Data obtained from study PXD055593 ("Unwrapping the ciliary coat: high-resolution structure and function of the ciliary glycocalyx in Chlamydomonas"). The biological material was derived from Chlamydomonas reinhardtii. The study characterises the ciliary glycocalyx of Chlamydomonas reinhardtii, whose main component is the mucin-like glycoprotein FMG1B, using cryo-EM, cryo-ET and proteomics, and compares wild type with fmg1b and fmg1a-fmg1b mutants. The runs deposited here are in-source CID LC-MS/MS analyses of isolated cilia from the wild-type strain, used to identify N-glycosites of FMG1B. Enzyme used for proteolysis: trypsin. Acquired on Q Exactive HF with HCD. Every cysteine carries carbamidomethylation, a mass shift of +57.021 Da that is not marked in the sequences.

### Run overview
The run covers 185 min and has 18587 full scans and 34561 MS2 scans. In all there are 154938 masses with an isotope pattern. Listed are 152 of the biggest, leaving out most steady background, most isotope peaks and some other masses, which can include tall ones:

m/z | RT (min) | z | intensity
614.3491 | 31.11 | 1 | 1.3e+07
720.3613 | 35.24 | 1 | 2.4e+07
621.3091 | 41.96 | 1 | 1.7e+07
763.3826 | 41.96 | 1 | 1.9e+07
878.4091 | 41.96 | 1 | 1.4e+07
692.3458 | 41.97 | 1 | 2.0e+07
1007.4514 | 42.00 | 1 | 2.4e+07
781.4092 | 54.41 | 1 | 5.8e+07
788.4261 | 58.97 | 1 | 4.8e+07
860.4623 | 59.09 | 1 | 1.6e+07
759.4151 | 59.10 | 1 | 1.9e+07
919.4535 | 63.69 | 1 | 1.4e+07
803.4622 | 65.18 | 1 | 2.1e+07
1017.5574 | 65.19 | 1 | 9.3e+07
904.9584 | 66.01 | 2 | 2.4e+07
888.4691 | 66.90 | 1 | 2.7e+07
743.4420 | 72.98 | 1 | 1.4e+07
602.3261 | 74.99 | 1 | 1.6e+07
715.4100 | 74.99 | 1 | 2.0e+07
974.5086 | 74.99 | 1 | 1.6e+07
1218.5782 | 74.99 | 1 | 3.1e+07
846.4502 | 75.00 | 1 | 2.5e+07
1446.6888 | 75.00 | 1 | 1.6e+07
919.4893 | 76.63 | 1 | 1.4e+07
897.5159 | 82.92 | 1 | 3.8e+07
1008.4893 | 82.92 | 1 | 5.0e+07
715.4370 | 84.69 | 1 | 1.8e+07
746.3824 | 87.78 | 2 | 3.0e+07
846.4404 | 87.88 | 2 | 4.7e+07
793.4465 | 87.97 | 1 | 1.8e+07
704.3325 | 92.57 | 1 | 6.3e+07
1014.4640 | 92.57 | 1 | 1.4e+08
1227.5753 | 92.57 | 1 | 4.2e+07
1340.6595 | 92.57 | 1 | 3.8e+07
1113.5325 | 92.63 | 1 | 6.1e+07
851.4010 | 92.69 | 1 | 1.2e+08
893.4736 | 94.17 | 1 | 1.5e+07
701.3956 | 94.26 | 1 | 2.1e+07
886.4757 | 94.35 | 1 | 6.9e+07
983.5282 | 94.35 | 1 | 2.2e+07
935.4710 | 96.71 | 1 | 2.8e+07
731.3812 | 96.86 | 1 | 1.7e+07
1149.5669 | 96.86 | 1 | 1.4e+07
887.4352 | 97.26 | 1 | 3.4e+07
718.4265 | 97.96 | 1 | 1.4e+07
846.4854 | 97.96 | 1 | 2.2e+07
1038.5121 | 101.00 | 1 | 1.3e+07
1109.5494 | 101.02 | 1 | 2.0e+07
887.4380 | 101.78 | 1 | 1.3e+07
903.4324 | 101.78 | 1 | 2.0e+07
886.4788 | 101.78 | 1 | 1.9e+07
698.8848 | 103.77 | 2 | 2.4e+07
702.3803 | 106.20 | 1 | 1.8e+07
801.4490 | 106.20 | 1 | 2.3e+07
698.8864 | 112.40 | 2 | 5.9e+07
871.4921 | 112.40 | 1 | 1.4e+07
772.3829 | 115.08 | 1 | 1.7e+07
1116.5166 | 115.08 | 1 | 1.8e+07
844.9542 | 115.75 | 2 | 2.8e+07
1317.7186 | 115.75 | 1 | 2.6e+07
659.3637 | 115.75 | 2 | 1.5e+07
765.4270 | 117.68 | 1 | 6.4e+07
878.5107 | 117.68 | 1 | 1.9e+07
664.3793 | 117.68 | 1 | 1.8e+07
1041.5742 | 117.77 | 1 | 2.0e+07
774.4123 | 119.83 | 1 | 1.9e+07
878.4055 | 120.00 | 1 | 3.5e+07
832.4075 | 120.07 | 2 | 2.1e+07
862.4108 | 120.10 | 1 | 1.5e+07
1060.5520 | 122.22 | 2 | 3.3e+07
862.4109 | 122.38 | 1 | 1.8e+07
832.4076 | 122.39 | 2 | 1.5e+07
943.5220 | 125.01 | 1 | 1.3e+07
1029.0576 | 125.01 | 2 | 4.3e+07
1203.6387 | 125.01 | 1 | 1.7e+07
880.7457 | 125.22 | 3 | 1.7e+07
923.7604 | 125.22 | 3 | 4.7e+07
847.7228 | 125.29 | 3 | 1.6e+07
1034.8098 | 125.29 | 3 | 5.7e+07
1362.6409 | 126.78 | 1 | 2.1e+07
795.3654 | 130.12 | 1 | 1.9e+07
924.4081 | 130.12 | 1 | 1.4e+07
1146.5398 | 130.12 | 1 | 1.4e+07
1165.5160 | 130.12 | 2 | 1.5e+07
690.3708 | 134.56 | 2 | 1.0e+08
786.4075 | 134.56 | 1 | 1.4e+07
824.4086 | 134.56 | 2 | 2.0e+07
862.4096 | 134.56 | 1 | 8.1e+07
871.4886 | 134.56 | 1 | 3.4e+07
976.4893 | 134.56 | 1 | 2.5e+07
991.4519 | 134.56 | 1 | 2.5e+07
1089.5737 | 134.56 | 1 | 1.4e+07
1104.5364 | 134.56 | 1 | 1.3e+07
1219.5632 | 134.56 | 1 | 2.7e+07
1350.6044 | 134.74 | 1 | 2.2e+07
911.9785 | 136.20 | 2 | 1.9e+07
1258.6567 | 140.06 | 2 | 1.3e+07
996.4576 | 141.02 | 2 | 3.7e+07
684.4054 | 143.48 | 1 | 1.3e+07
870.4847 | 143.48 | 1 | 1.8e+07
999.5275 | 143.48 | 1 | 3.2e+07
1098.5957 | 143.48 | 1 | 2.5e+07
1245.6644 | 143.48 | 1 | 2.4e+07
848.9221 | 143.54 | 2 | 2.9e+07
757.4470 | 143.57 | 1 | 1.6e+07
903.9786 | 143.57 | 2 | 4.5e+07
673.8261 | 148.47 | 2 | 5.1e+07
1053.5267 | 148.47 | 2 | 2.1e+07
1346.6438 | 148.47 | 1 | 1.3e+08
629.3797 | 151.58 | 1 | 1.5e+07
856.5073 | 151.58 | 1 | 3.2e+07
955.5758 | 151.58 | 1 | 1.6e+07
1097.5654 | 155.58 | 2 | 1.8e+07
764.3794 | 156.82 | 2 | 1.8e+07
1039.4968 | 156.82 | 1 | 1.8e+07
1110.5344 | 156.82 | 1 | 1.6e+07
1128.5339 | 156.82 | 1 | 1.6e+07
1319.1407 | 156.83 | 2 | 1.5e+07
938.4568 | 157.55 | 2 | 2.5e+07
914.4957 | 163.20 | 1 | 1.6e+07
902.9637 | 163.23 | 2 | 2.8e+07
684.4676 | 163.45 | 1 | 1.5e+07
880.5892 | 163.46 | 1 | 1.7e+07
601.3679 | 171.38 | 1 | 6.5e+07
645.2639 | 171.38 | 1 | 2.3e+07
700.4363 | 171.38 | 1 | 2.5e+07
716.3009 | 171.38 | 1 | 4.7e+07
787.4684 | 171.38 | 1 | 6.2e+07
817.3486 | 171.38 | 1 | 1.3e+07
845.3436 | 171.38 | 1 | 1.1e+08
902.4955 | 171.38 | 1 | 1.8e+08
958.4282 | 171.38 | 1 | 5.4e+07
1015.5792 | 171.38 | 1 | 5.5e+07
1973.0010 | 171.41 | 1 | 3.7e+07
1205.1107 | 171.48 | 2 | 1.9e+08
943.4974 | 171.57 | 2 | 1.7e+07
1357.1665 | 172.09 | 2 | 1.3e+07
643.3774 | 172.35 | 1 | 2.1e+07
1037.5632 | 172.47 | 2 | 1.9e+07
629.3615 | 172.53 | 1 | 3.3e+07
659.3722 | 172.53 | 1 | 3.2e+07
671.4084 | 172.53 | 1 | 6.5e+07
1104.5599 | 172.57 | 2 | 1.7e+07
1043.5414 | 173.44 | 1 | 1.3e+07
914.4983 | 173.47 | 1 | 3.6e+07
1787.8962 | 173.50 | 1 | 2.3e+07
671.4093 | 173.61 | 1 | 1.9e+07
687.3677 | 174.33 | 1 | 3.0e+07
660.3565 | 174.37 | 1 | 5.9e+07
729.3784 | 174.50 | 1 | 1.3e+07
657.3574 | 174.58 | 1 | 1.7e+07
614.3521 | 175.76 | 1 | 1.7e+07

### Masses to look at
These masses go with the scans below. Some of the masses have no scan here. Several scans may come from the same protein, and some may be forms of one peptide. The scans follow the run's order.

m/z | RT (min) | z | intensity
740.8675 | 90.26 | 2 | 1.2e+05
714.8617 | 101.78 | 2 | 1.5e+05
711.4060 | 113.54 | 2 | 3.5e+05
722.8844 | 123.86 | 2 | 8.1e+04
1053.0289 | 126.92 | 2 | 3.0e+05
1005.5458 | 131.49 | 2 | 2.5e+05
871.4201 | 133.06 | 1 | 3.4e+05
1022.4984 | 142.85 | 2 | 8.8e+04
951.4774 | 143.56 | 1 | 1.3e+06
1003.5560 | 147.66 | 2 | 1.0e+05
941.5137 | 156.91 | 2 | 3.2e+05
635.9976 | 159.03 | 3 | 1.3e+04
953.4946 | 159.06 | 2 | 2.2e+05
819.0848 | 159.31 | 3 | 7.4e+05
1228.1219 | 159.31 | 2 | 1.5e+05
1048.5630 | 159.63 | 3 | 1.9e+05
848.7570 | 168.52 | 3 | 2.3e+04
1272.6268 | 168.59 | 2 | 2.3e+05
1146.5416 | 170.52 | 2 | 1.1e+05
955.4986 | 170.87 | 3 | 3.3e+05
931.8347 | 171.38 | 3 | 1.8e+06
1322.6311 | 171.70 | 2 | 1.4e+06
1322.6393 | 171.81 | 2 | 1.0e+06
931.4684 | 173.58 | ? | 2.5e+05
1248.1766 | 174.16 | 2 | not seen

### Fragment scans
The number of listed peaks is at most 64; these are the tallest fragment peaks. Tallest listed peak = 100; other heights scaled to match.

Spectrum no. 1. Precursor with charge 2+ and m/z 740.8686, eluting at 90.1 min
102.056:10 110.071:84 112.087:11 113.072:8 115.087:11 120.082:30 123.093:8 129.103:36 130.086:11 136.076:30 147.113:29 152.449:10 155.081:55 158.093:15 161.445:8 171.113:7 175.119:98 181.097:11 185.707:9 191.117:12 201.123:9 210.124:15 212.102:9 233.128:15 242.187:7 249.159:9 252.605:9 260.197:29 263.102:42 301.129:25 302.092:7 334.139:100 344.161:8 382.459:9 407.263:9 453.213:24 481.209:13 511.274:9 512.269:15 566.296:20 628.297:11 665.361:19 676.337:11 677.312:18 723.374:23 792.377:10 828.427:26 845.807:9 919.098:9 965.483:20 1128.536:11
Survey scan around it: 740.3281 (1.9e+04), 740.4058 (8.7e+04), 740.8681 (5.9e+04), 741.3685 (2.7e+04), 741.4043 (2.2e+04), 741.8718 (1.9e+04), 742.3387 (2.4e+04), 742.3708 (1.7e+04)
Possible sequences:
#1 PGTPYHYVIYDR [99%]
Protein: Uncharacterized protein (CHLRE_12g495250v5, A0A2K3D212)
Fragment matches: 175.119 [y1+], 453.213 [y3+], 566.296 [y4+], 665.361 [y5+], 828.427 [y6+], 965.483 [y7+], 1128.536 [y8+], 155.081 [b2+], 158.093 [y1-NH3+], 110.071 [immonium H], 112.087 [immonium R-NH3], 136.076 [immonium Y]

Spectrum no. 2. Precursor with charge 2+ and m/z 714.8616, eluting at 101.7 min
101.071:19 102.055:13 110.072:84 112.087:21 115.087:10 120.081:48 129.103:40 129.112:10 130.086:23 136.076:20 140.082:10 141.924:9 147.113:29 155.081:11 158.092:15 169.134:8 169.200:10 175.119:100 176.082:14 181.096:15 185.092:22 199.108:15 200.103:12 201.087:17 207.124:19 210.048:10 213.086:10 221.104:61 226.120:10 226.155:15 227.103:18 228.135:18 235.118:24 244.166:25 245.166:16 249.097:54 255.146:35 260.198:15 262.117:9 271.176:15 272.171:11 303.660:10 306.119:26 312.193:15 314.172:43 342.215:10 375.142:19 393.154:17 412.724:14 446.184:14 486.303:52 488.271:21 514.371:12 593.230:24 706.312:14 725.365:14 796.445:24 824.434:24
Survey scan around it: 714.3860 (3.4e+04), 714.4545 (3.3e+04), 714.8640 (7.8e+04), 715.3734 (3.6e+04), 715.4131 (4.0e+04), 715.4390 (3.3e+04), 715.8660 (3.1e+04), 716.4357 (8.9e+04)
Possible sequences:
#1 [Gln->pyro-Glu]-QHGSAELFNTTLK [99%]
Protein: Nephrocystin 3-like N-terminal domain-containing protein (CHLRE_01g039500v5, A0A2K3E799)
Fragment matches: 147.113 [y1+], 260.198 [y2+], 249.097 [b2+], 306.119 [b3+], 393.154 [b4+], 593.230 [b6+], 706.312 [b7+], 129.103 [y1-H2O+], 130.086 [y1-NH3+], 375.142 [b4-H2O+], 446.184 [b5-H2O+], 221.104 [a2+], 314.172 [internal AEL], 101.071 [immonium Q], 102.055 [immonium E], 110.072 [immonium H], 120.081 [immonium F]

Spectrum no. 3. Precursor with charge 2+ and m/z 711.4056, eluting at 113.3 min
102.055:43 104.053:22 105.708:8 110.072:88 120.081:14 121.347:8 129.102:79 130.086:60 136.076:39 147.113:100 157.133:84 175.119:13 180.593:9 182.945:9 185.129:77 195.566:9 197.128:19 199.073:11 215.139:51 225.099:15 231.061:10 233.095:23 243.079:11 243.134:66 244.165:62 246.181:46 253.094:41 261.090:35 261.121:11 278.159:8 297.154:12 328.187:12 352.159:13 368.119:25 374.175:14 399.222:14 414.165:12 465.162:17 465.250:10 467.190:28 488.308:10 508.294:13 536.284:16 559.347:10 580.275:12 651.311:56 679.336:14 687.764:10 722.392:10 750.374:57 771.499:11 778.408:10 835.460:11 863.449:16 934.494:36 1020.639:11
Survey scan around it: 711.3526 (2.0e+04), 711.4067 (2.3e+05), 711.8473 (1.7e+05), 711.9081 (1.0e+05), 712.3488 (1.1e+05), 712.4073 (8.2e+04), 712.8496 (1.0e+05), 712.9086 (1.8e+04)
Possible sequences:
#1 ALVDHDVLALEVK [99%]
Protein: Coiled-coil domain-containing protein 39 (CCDC39, A8IQE0)
Fragment matches: 147.113 [y1+], 246.181 [y2+], 488.308 [y4+], 559.347 [y5+], 771.499 [y7+], 185.129 [b2+], 399.222 [b4+], 536.284 [b5+], 651.311 [b6+], 750.374 [b7+], 863.449 [b8+], 934.494 [b9+], 129.102 [y1-H2O+], 130.086 [y1-NH3+], 157.133 [a2+], 215.139 [internal LE-CO], 225.099 [internal DH-CO], 243.134 [internal LE], 253.094 [internal DH], 328.187 [internal LVD], 352.159 [internal VDH], 368.119 [internal DHD], 467.190 [internal VDHD], 102.055 [immonium E], 110.072 [immonium H]

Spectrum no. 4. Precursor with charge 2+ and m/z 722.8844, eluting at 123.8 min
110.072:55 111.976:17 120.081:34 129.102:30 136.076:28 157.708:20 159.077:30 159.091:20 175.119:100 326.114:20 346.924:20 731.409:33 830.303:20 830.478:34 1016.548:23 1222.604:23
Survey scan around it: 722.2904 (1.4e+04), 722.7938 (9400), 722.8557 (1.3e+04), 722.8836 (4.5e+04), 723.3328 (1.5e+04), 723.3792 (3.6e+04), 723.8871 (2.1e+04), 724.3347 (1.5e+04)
Possible sequences:
#1 VGTGNWVITLNDR [90%]
Fragment matches: 175.119 [y1+], 731.409 [y6+], 830.478 [y7+], 1016.548 [y8+], 129.102 [a2+], 159.077 [internal GT], 159.091 [immonium W]

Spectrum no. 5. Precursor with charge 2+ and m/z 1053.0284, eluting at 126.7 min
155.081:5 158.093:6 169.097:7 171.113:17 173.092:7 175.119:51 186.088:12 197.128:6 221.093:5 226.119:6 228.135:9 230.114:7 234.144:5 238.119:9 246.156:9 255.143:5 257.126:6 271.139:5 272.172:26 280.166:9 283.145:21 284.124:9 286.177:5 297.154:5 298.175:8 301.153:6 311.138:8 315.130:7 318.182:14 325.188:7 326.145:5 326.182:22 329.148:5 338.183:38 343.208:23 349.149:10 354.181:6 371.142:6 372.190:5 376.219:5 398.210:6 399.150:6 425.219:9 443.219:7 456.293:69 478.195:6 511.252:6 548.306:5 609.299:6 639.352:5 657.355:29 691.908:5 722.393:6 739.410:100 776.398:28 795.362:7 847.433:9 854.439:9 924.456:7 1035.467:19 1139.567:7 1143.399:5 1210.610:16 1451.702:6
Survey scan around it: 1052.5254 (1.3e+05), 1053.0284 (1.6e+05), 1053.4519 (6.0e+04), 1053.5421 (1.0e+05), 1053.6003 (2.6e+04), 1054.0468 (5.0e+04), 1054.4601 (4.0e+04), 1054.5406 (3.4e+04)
Possible sequences:
#1 AVFYGQEVAAVDDPADLPAR picked at isotope +1 [99%]
Protein: TmcB/TmcC TPR repeats domain-containing protein (CHLRE_01g004157v5, A0A2K3E4W9)
Fragment matches: 175.119 [y1+], 246.156 [y2+], 343.208 [y3+], 456.293 [y4+], 739.410 [y7+], 854.439 [y8+], 1139.567 [y11+], 1210.610 [y12+], 171.113 [b2+], 318.182 [b3+], 795.362 [b7+], 158.093 [y1-NH3+], 326.182 [y3-NH3+], 169.097 [internal PA], 186.088 [internal GQ], 221.093 [internal YG], 283.145 [internal FY-CO], 284.124 [internal DPA], 311.138 [internal FY], 315.130 [internal GQE], 349.149 [internal YGQ], 399.150 [internal DDPA], 478.195 [internal YGQE]

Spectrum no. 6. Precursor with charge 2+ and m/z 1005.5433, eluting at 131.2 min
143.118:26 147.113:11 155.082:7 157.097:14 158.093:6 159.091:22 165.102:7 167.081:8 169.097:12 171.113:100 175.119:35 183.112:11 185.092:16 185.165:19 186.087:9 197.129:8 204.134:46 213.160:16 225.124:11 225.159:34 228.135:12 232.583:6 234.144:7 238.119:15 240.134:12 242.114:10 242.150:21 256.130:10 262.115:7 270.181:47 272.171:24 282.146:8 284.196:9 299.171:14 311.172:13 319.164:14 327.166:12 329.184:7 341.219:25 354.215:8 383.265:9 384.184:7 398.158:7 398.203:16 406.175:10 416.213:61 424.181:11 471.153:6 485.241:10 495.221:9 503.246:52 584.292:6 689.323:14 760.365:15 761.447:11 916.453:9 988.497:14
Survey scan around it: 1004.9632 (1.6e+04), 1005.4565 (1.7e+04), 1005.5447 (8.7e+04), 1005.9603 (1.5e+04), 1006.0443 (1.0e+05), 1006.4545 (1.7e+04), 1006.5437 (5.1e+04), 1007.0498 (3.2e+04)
Possible sequences:
#1 VAVLQGPSAAVTGVAWSPDGK [99%]
Protein: Nephrocystin 3-like N-terminal domain-containing protein (CHLRE_01g039500v5, A0A2K3E799)
Fragment matches: 147.113 [y1+], 204.134 [y2+], 319.164 [y3+], 416.213 [y4+], 503.246 [y5+], 689.323 [y6+], 760.365 [y7+], 916.453 [y9+], 171.113 [b2+], 270.181 [b3+], 383.265 [b4+], 398.203 [y4-H2O+], 485.241 [y5-H2O+], 143.118 [a2+], 155.082 [internal GP], 157.097 [internal GV], 158.093 [internal QG-CO], 167.081 [internal PS-H2O], 185.092 [internal PS], 185.165 [internal VL-CO], 186.087 [internal QG], 213.160 [internal VL], 228.135 [internal GVA], 238.119 [internal PSA-H2O], 242.114 [internal GPS], 242.150 [internal LQ], 256.130 [internal PSA], 284.196 [internal AVL], 299.171 [internal LQG], 327.166 [internal PSAA], 329.184 [internal SAAV], 341.219 [internal VLQ], 159.091 [immonium W]

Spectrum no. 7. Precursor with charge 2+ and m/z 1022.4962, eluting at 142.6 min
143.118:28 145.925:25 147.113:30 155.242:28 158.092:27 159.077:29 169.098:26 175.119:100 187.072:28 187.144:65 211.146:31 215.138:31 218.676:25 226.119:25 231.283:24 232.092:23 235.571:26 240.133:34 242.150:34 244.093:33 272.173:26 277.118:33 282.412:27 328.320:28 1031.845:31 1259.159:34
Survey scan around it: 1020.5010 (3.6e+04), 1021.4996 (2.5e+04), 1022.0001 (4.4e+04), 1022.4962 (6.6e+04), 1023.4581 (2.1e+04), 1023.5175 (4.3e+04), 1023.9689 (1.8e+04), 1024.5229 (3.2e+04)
Possible sequences: unknown

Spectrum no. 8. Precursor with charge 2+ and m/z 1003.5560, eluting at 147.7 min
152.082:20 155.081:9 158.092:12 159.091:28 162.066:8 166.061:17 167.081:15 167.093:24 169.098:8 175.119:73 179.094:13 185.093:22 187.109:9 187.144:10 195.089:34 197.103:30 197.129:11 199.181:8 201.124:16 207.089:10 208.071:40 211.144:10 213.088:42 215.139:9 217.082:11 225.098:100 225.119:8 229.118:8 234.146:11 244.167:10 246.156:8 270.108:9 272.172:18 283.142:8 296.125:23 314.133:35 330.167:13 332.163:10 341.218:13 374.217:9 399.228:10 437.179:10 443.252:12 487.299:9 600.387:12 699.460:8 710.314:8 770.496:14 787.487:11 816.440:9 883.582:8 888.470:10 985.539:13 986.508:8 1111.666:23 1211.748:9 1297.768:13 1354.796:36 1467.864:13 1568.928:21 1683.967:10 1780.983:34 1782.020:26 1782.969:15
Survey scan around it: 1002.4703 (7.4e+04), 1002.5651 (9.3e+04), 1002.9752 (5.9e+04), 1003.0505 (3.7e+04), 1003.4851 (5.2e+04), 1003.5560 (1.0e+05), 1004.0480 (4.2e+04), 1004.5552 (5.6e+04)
Possible sequences:
#1 SHPDTLGSVNNLAVLLQAR picked at isotope +1 [99%]
Protein: Uncharacterized protein (CHLRE_12g495250v5, A0A2K3D212)
Fragment matches: 175.119 [y1+], 246.156 [y2+], 374.217 [y3+], 487.299 [y4+], 600.387 [y5+], 699.460 [y6+], 770.496 [y7+], 883.582 [y8+], 1111.666 [y10+], 1297.768 [y12+], 1354.796 [y13+], 1467.864 [y14+], 1568.928 [y15+], 1683.967 [y16+], 1780.983 [y17+], 225.098 [b2+], 437.179 [b4+], 816.440 [b16++], 158.092 [y1-NH3+], 207.089 [b2-H2O+], 197.103 [a2+], 169.098 [internal SV-H2O], 185.093 [internal PD-CO], 187.109 [internal SV], 187.144 [internal TL-CO], 197.129 [internal TL-H2O], 213.088 [internal PD], 215.139 [internal TL], 217.082 [internal DT], 330.167 [internal DTL]

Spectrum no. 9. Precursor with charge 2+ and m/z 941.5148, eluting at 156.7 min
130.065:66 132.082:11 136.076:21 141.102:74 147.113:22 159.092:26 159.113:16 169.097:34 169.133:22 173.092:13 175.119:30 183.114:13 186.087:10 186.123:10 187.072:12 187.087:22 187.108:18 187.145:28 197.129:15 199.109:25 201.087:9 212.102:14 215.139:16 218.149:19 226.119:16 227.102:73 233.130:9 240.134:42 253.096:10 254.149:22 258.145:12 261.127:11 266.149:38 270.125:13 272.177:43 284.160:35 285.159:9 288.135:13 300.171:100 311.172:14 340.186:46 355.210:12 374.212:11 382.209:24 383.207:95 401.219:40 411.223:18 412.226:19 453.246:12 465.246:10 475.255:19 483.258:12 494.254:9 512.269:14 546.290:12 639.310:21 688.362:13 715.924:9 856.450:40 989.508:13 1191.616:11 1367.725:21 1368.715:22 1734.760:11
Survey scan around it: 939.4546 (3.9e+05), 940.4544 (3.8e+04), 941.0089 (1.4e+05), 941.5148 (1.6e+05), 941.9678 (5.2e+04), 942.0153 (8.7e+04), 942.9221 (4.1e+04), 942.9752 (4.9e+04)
Possible sequences:
#1 IWTIPELATPAAAAAADAK picked at isotope +1 [99%]
Protein: Nephrocystin 3-like N-terminal domain-containing protein (CHLRE_01g039500v5, A0A2K3E799)
Fragment matches: 147.113 [y1+], 218.149 [y2+], 475.255 [y5+], 546.290 [y6+], 688.362 [y8+], 856.450 [y10+], 1367.725 [y15+], 300.171 [b2+], 401.219 [b3+], 383.207 [b3-H2O+], 272.177 [a2+], 240.134 [internal PAA], 285.159 [internal AAAA], 311.172 [internal PAAA], 340.186 [internal IPE], 382.209 [internal PAAAA], 411.223 [internal PELA], 453.246 [internal PAAAAA], 512.269 [internal PELAT], 159.092 [immonium W]

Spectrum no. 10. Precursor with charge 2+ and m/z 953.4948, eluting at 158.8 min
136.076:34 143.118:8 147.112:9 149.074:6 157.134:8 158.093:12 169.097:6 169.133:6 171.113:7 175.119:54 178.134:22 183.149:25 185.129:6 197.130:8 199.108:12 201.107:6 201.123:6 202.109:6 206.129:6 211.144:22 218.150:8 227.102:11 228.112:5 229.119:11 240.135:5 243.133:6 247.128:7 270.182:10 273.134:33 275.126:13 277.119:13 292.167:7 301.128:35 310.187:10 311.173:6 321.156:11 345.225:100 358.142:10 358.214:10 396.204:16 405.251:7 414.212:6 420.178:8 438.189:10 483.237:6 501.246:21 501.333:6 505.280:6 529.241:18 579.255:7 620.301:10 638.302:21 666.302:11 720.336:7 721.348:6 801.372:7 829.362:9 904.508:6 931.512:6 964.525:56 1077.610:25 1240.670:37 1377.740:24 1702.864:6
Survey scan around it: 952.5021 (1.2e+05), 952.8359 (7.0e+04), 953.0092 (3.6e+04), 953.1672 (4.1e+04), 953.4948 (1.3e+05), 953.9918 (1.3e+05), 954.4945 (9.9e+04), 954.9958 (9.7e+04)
Possible sequences:
#1 LDYHHYLPIFFDGIR [99%]
Protein: Parkin-co-regulated gene product (PACRG, B1B601)
Fragment matches: 175.119 [y1+], 345.225 [y3+], 964.525 [y8+], 1077.610 [y9+], 1240.670 [y10+], 1377.740 [y11+], 229.119 [b2+], 529.241 [b4+], 666.302 [b5+], 829.362 [b6+], 158.093 [y1-NH3+], 201.123 [a2+], 501.246 [a4+], 638.302 [a5+], 801.372 [a6+], 143.118 [internal GI-CO], 171.113 [internal GI], 183.149 [internal LP-CO], 211.144 [internal LP], 247.128 [internal HH-CO], 273.134 [internal YH-CO], 275.126 [internal HH], 301.128 [internal YH], 358.214 [internal PIF], 414.212 [internal HYL], 438.189 [internal YHH], 505.280 [internal PIFF], 136.076 [immonium Y]

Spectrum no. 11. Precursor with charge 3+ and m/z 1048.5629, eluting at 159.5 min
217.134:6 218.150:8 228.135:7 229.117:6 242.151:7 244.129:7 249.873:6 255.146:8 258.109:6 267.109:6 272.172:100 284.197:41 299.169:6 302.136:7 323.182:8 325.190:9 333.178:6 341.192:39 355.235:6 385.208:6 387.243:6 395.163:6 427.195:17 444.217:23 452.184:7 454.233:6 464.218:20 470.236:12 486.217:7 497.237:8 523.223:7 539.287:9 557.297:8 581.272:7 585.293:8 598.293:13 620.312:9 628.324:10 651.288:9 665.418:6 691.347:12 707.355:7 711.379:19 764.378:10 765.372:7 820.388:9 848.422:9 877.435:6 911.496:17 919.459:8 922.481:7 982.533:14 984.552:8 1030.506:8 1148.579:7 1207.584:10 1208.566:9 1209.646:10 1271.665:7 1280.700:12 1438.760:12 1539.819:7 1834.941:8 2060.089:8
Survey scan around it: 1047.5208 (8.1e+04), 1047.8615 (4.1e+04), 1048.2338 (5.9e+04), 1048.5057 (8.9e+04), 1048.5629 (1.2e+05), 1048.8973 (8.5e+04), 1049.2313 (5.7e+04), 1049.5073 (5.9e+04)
Possible sequences:
#1 VLAATEAALGADHAQALTSAANLASLLQEHGK picked at isotope +1 [90%]
Protein: Uncharacterized protein (CHLRE_12g495250v5, A0A2K3D212)
Fragment matches: 341.192 [y3+], 470.236 [y4+], 598.293 [y5+], 711.379 [y6+], 911.496 [y8+], 982.533 [y9+], 1209.646 [y11+], 1280.700 [y12+], 1438.760 [y14+], 1539.819 [y15+], 2060.089 [y20+], 284.197 [b3+], 355.235 [b4+], 323.182 [y3-H2O+], 581.272 [y5-NH3+], 1834.941 [y18-NH3+], 242.151 [internal ALG], 244.129 [internal AAT], 299.169 [internal ANL], 302.136 [internal ATE], 385.208 [internal EAAL]

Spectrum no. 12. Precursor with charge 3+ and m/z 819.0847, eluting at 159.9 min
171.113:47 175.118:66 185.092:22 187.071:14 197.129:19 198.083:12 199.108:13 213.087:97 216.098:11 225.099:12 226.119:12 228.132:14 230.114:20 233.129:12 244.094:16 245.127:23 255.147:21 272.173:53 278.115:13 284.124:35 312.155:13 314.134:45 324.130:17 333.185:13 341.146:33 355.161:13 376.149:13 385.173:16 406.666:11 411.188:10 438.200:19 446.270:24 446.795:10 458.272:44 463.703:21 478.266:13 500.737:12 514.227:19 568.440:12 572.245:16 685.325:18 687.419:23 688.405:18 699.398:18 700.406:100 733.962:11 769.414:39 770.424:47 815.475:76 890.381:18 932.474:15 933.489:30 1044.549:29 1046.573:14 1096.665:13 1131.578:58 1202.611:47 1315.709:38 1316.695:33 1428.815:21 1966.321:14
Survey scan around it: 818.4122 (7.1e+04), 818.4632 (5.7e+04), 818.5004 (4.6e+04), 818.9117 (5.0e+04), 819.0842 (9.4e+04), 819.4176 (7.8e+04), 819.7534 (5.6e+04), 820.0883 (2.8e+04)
Possible sequences:
#1 TPDAATFADHLLASGGDGAAAVLASR [99%]
Protein: Uncharacterized protein (CHLRE_12g495250v5, A0A2K3D212)
Fragment matches: 175.118 [y1+], 333.185 [y3+], 446.270 [y4+], 687.419 [y7+], 815.475 [y9+], 1044.549 [y12+], 1131.578 [y13+], 1202.611 [y14+], 1315.709 [y15+], 199.108 [b2+], 314.134 [b3+], 385.173 [b4+], 890.381 [b9+], 514.227 [b10++], 245.127 [y2-NH3+], 438.200 [b5-H2O+], 171.113 [a2+], 216.098 [internal ASG], 244.094 [internal DGA], 284.124 [internal PDA], 324.130 [internal ADH], 355.161 [internal PDAA]

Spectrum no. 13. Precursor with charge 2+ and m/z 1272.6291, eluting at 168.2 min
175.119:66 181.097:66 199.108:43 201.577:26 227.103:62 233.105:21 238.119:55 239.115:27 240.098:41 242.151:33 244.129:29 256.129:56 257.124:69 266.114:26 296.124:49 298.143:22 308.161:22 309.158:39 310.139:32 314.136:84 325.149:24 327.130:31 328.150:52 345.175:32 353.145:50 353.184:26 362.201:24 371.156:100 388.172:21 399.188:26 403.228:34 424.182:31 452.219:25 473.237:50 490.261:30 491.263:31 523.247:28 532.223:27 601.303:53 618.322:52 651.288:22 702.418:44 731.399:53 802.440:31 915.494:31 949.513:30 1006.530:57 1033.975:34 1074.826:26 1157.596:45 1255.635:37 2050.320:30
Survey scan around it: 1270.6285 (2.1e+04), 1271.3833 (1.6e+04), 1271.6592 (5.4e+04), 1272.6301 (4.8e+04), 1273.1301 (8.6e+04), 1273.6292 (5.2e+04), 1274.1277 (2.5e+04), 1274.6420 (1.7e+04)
Possible sequences:
#1 AAGPTDPETAAALDAWGFALQQQSK [90%]
Protein: Uncharacterized protein (CHLRE_12g495250v5, A0A2K3D212)
Fragment matches: 362.201 [y3+], 490.261 [y4+], 618.322 [y5+], 731.399 [y6+], 802.440 [y7+], 949.513 [y8+], 1006.530 [y9+], 345.175 [y3-NH3+], 473.237 [y4-NH3+], 601.303 [y5-NH3+], 238.119 [internal GPT-H2O], 244.129 [internal TAA], 256.129 [internal GPT], 296.124 [internal PTD-H2O], 310.139 [internal PET-H2O], 314.136 [internal PTD], 328.150 [internal PET], 371.156 [internal GPTD], 399.188 [internal PETA]

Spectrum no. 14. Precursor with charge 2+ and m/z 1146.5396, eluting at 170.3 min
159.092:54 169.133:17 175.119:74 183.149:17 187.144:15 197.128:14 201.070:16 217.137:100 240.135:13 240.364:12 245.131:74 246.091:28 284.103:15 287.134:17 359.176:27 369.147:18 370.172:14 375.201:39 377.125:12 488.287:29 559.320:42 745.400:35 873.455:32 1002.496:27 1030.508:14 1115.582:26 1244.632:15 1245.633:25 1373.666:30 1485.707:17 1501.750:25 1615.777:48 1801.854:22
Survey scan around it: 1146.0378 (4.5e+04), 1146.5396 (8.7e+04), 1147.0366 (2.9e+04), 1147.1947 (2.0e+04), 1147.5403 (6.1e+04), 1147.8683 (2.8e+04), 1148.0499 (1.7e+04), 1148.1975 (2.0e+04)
Possible sequences:
#1 MLMNWNQEELEQWALAER picked at isotope +1 [95%]
Protein: Coiled-coil domain-containing protein 39 (CCDC39, A8IQE0)
Fragment matches: 175.119 [y1+], 375.201 [y3+], 488.287 [y4+], 559.320 [y5+], 745.400 [y6+], 873.455 [y7+], 1002.496 [y8+], 1115.582 [y9+], 1244.632 [y10+], 1373.666 [y11+], 1501.750 [y12+], 1615.777 [y13+], 1801.854 [y14+], 245.131 [b2+], 287.134 [y2-NH3+], 217.137 [a2+], 246.091 [internal MN], 359.176 [internal LMN], 159.092 [immonium W], 1245.633 [y10+ M+1]

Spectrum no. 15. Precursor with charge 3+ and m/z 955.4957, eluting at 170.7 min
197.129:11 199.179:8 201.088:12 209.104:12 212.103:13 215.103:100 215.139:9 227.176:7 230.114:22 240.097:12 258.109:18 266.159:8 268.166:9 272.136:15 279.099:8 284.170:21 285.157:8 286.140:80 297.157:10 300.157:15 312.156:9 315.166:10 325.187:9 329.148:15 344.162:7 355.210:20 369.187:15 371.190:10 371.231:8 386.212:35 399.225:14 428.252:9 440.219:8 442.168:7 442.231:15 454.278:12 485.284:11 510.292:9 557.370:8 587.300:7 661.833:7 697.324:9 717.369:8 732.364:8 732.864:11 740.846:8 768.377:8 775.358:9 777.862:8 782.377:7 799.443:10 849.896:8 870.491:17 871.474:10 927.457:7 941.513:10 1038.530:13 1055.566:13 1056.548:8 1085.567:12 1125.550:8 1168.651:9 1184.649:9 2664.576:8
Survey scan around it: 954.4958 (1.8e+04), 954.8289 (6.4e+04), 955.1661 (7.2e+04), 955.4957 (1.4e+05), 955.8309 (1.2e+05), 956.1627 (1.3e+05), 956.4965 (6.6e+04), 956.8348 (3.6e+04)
Possible sequences:
#1 IAEQLGDGLLTQYDYVFAENGLVAHK [60%]
#2 something unlisted [40%]
Protein: Phosphomannomutase (CHLRE_14g626900v5, A0A2K3CYC9), if the peptide is right
Fragment matches: 284.170 [y2+], 355.210 [y3+], 454.278 [y4+], 1085.567 [y10+], 1184.649 [y11+], 442.231 [b4+], 266.159 [y2-H2O+]

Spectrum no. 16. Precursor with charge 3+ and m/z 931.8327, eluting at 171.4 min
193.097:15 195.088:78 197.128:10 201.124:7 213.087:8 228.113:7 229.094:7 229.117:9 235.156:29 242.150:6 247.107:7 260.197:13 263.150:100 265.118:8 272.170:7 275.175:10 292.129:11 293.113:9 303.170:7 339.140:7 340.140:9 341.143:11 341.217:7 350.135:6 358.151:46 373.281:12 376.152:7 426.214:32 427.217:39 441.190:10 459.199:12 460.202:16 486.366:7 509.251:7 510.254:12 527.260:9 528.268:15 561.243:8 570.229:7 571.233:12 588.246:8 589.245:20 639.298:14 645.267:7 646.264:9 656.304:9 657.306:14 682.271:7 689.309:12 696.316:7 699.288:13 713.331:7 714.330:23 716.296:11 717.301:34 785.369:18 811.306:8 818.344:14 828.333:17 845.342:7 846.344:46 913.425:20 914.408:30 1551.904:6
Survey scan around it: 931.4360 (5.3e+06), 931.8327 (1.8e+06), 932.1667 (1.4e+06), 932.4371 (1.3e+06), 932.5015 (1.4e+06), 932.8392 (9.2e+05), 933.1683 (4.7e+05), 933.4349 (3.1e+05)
Possible sequences:
#1 ALAGYESALGGDHPDTLGAVNNLALLLK [60%]
#2 something unlisted [40%]
Protein: Uncharacterized protein (CHLRE_12g495250v5, A0A2K3D212), if the peptide is right
Fragment matches: 260.197 [y2+], 373.281 [y3+], 486.366 [y4+], 1551.904 [y15+]

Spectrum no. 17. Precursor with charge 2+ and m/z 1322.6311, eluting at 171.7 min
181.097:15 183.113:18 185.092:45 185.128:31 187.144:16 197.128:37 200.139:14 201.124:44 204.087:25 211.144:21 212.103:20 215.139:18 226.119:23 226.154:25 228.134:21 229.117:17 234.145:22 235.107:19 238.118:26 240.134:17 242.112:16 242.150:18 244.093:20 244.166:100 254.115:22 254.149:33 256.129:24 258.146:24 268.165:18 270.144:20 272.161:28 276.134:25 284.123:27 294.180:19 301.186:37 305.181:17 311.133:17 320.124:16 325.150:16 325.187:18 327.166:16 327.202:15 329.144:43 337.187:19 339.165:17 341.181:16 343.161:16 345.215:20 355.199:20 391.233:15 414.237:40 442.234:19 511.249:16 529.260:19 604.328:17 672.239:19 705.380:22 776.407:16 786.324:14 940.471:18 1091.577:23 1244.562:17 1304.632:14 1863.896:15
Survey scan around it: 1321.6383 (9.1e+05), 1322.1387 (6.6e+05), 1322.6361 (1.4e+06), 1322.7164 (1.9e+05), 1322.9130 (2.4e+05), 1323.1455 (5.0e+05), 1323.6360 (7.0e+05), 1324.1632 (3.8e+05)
Possible sequences:
#1 AISLSFLESYFAAHADESATDLASK [90%]
Protein: Uncharacterized protein (CHLRE_12g495250v5, A0A2K3D212)
Fragment matches: 234.145 [y2+], 305.181 [y3+], 705.380 [y7+], 1244.562 [y12+], 185.128 [b2+], 272.161 [b3+], 254.149 [b3-H2O+], 244.166 [a3+]

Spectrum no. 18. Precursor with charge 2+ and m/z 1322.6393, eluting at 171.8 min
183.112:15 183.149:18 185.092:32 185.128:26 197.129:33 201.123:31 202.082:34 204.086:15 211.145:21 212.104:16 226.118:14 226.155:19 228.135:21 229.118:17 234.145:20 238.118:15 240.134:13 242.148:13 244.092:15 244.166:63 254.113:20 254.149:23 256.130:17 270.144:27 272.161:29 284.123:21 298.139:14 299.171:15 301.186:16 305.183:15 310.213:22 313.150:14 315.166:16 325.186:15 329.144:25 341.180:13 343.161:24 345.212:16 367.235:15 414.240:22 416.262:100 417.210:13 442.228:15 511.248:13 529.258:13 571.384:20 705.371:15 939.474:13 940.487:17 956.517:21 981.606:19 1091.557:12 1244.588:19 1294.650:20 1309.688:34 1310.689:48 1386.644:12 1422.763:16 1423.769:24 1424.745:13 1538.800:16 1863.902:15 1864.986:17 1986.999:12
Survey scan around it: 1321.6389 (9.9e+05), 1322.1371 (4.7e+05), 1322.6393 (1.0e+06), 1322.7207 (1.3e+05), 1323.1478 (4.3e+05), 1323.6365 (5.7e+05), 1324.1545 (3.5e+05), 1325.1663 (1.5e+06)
The same precursor as scan 17 and at about the same time. The peaks in common include that scan's b2+, b3+, y2+, y3+, y7+ and y12+.
Possible sequences:
#1 AISLSFLESYFAAHADESATDLASK [90%]
Protein: Uncharacterized protein (CHLRE_12g495250v5, A0A2K3D212)
Fragment matches: 234.145 [y2+], 305.183 [y3+], 705.371 [y7+], 1244.588 [y12+], 1386.644 [y14+], 185.128 [b2+], 272.161 [b3+], 254.149 [b3-H2O+], 367.235 [b4-H2O+], 244.166 [a3+]

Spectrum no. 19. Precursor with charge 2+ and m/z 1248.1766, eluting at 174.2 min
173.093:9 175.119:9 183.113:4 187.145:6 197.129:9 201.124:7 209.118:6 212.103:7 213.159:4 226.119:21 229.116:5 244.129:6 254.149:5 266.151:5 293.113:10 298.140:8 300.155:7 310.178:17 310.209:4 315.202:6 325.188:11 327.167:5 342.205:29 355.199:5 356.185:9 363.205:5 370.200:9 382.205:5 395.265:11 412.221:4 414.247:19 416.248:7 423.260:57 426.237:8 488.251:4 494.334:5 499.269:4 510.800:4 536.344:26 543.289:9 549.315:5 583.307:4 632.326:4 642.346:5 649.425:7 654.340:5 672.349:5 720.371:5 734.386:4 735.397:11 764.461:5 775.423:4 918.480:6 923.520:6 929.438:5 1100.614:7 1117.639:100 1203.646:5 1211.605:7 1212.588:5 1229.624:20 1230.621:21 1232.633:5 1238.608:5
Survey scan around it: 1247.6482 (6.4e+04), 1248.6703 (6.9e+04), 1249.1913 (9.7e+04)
Possible sequences:
#1 [Gln->pyro-Glu]-QVVLLLDALDEADPPPALVEAPAR [90%]
Protein: Nephrocystin 3-like N-terminal domain-containing protein (CHLRE_01g039500v5, A0A2K3E799)
Fragment matches: 175.119 [y1+], 414.247 [y4+], 543.289 [y5+], 642.346 [y6+], 923.520 [y9+], 1117.639 [y11+], 310.178 [b3+], 423.260 [b4+], 536.344 [b5+], 649.425 [b6+], 764.461 [b7+], 1100.614 [y11-NH3+], 183.113 [a2+], 395.265 [a4+], 213.159 [internal VL], 266.151 [internal PPA], 298.140 [internal EAP], 300.155 [internal LDA], 342.205 [internal LLD], 363.205 [internal PPPA]

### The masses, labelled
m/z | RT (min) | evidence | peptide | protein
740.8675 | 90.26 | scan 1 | PGTPYHYVIYDR | Uncharacterized protein (A0A2K3D212)
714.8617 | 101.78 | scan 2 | [Gln->pyro-Glu]-QHGSAELFNTTLK | Nephrocystin 3-like N-terminal domain-containing protein (A0A2K3E799)
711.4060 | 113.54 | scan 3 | ALVDHDVLALEVK | CCDC39
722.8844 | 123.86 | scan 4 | VGTGNWVITLNDR | -
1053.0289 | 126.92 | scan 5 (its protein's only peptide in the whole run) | AVFYGQEVAAVDDPADLPAR picked at isotope +1 | TmcB/TmcC TPR repeats domain-containing protein (A0A2K3E4W9) (rests on one peptide)
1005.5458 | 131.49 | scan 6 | VAVLQGPSAAVTGVAWSPDGK | Nephrocystin 3-like N-terminal domain-containing protein (A0A2K3E799)
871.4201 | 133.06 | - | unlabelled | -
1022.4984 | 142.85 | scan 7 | unlabelled | -
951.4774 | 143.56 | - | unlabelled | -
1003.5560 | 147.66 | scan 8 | SHPDTLGSVNNLAVLLQAR picked at isotope +1 | Uncharacterized protein (A0A2K3D212)
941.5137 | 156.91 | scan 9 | IWTIPELATPAAAAAADAK picked at isotope +1 | Nephrocystin 3-like N-terminal domain-containing protein (A0A2K3E799)
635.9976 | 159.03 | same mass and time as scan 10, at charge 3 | LDYHHYLPIFFDGIR | PACRG
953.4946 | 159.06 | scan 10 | LDYHHYLPIFFDGIR | PACRG
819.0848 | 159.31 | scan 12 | TPDAATFADHLLASGGDGAAAVLASR | Uncharacterized protein (A0A2K3D212)
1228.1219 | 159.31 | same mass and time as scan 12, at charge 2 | TPDAATFADHLLASGGDGAAAVLASR | Uncharacterized protein (A0A2K3D212)
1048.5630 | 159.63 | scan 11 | VLAATEAALGADHAQALTSAANLASLLQEHGK picked at isotope +1 | Uncharacterized protein (A0A2K3D212)
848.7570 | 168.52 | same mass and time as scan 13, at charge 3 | AAGPTDPETAAALDAWGFALQQQSK | Uncharacterized protein (A0A2K3D212)
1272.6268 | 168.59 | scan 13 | AAGPTDPETAAALDAWGFALQQQSK | Uncharacterized protein (A0A2K3D212)
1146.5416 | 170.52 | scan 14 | MLMNWNQEELEQWALAER picked at isotope +1 | CCDC39
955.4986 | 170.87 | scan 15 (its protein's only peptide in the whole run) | IAEQLGDGLLTQYDYVFAENGLVAHK (uncertain) | Phosphomannomutase (A0A2K3CYC9), if the peptide is right (rests on one peptide)
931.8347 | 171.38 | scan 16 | ALAGYESALGGDHPDTLGAVNNLALLLK (uncertain) | Uncharacterized protein (A0A2K3D212), if the peptide is right
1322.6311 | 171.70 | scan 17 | AISLSFLESYFAAHADESATDLASK | Uncharacterized protein (A0A2K3D212)
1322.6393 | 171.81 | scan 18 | AISLSFLESYFAAHADESATDLASK | Uncharacterized protein (A0A2K3D212)
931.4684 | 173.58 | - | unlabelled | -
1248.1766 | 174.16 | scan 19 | [Gln->pyro-Glu]-QVVLLLDALDEADPPPALVEAPAR | Nephrocystin 3-like N-terminal domain-containing protein (A0A2K3E799)

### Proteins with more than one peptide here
- Scans 1, 8, 11, 12, 13, 17 and 18: 6 peptides of Uncharacterized protein (CHLRE_12g495250v5, A0A2K3D212). These scans cover residues 105-129, 138-163, 166-177, 406-437, 455-479 and 627-645 of its 730 residues. Scan 16 may belong here too.
- Scans 2, 6, 9 and 19: 4 peptides of Nephrocystin 3-like N-terminal domain-containing protein (CHLRE_01g039500v5, A0A2K3E799). These scans cover residues 263-275, 441-464, 1152-1170 and 1443-1463 of its 1481 residues.
- Scans 3 and 14: 2 peptides of Coiled-coil domain-containing protein 39 (CCDC39, A8IQE0). These scans cover residues 144-161 and 536-548 of its 894 residues.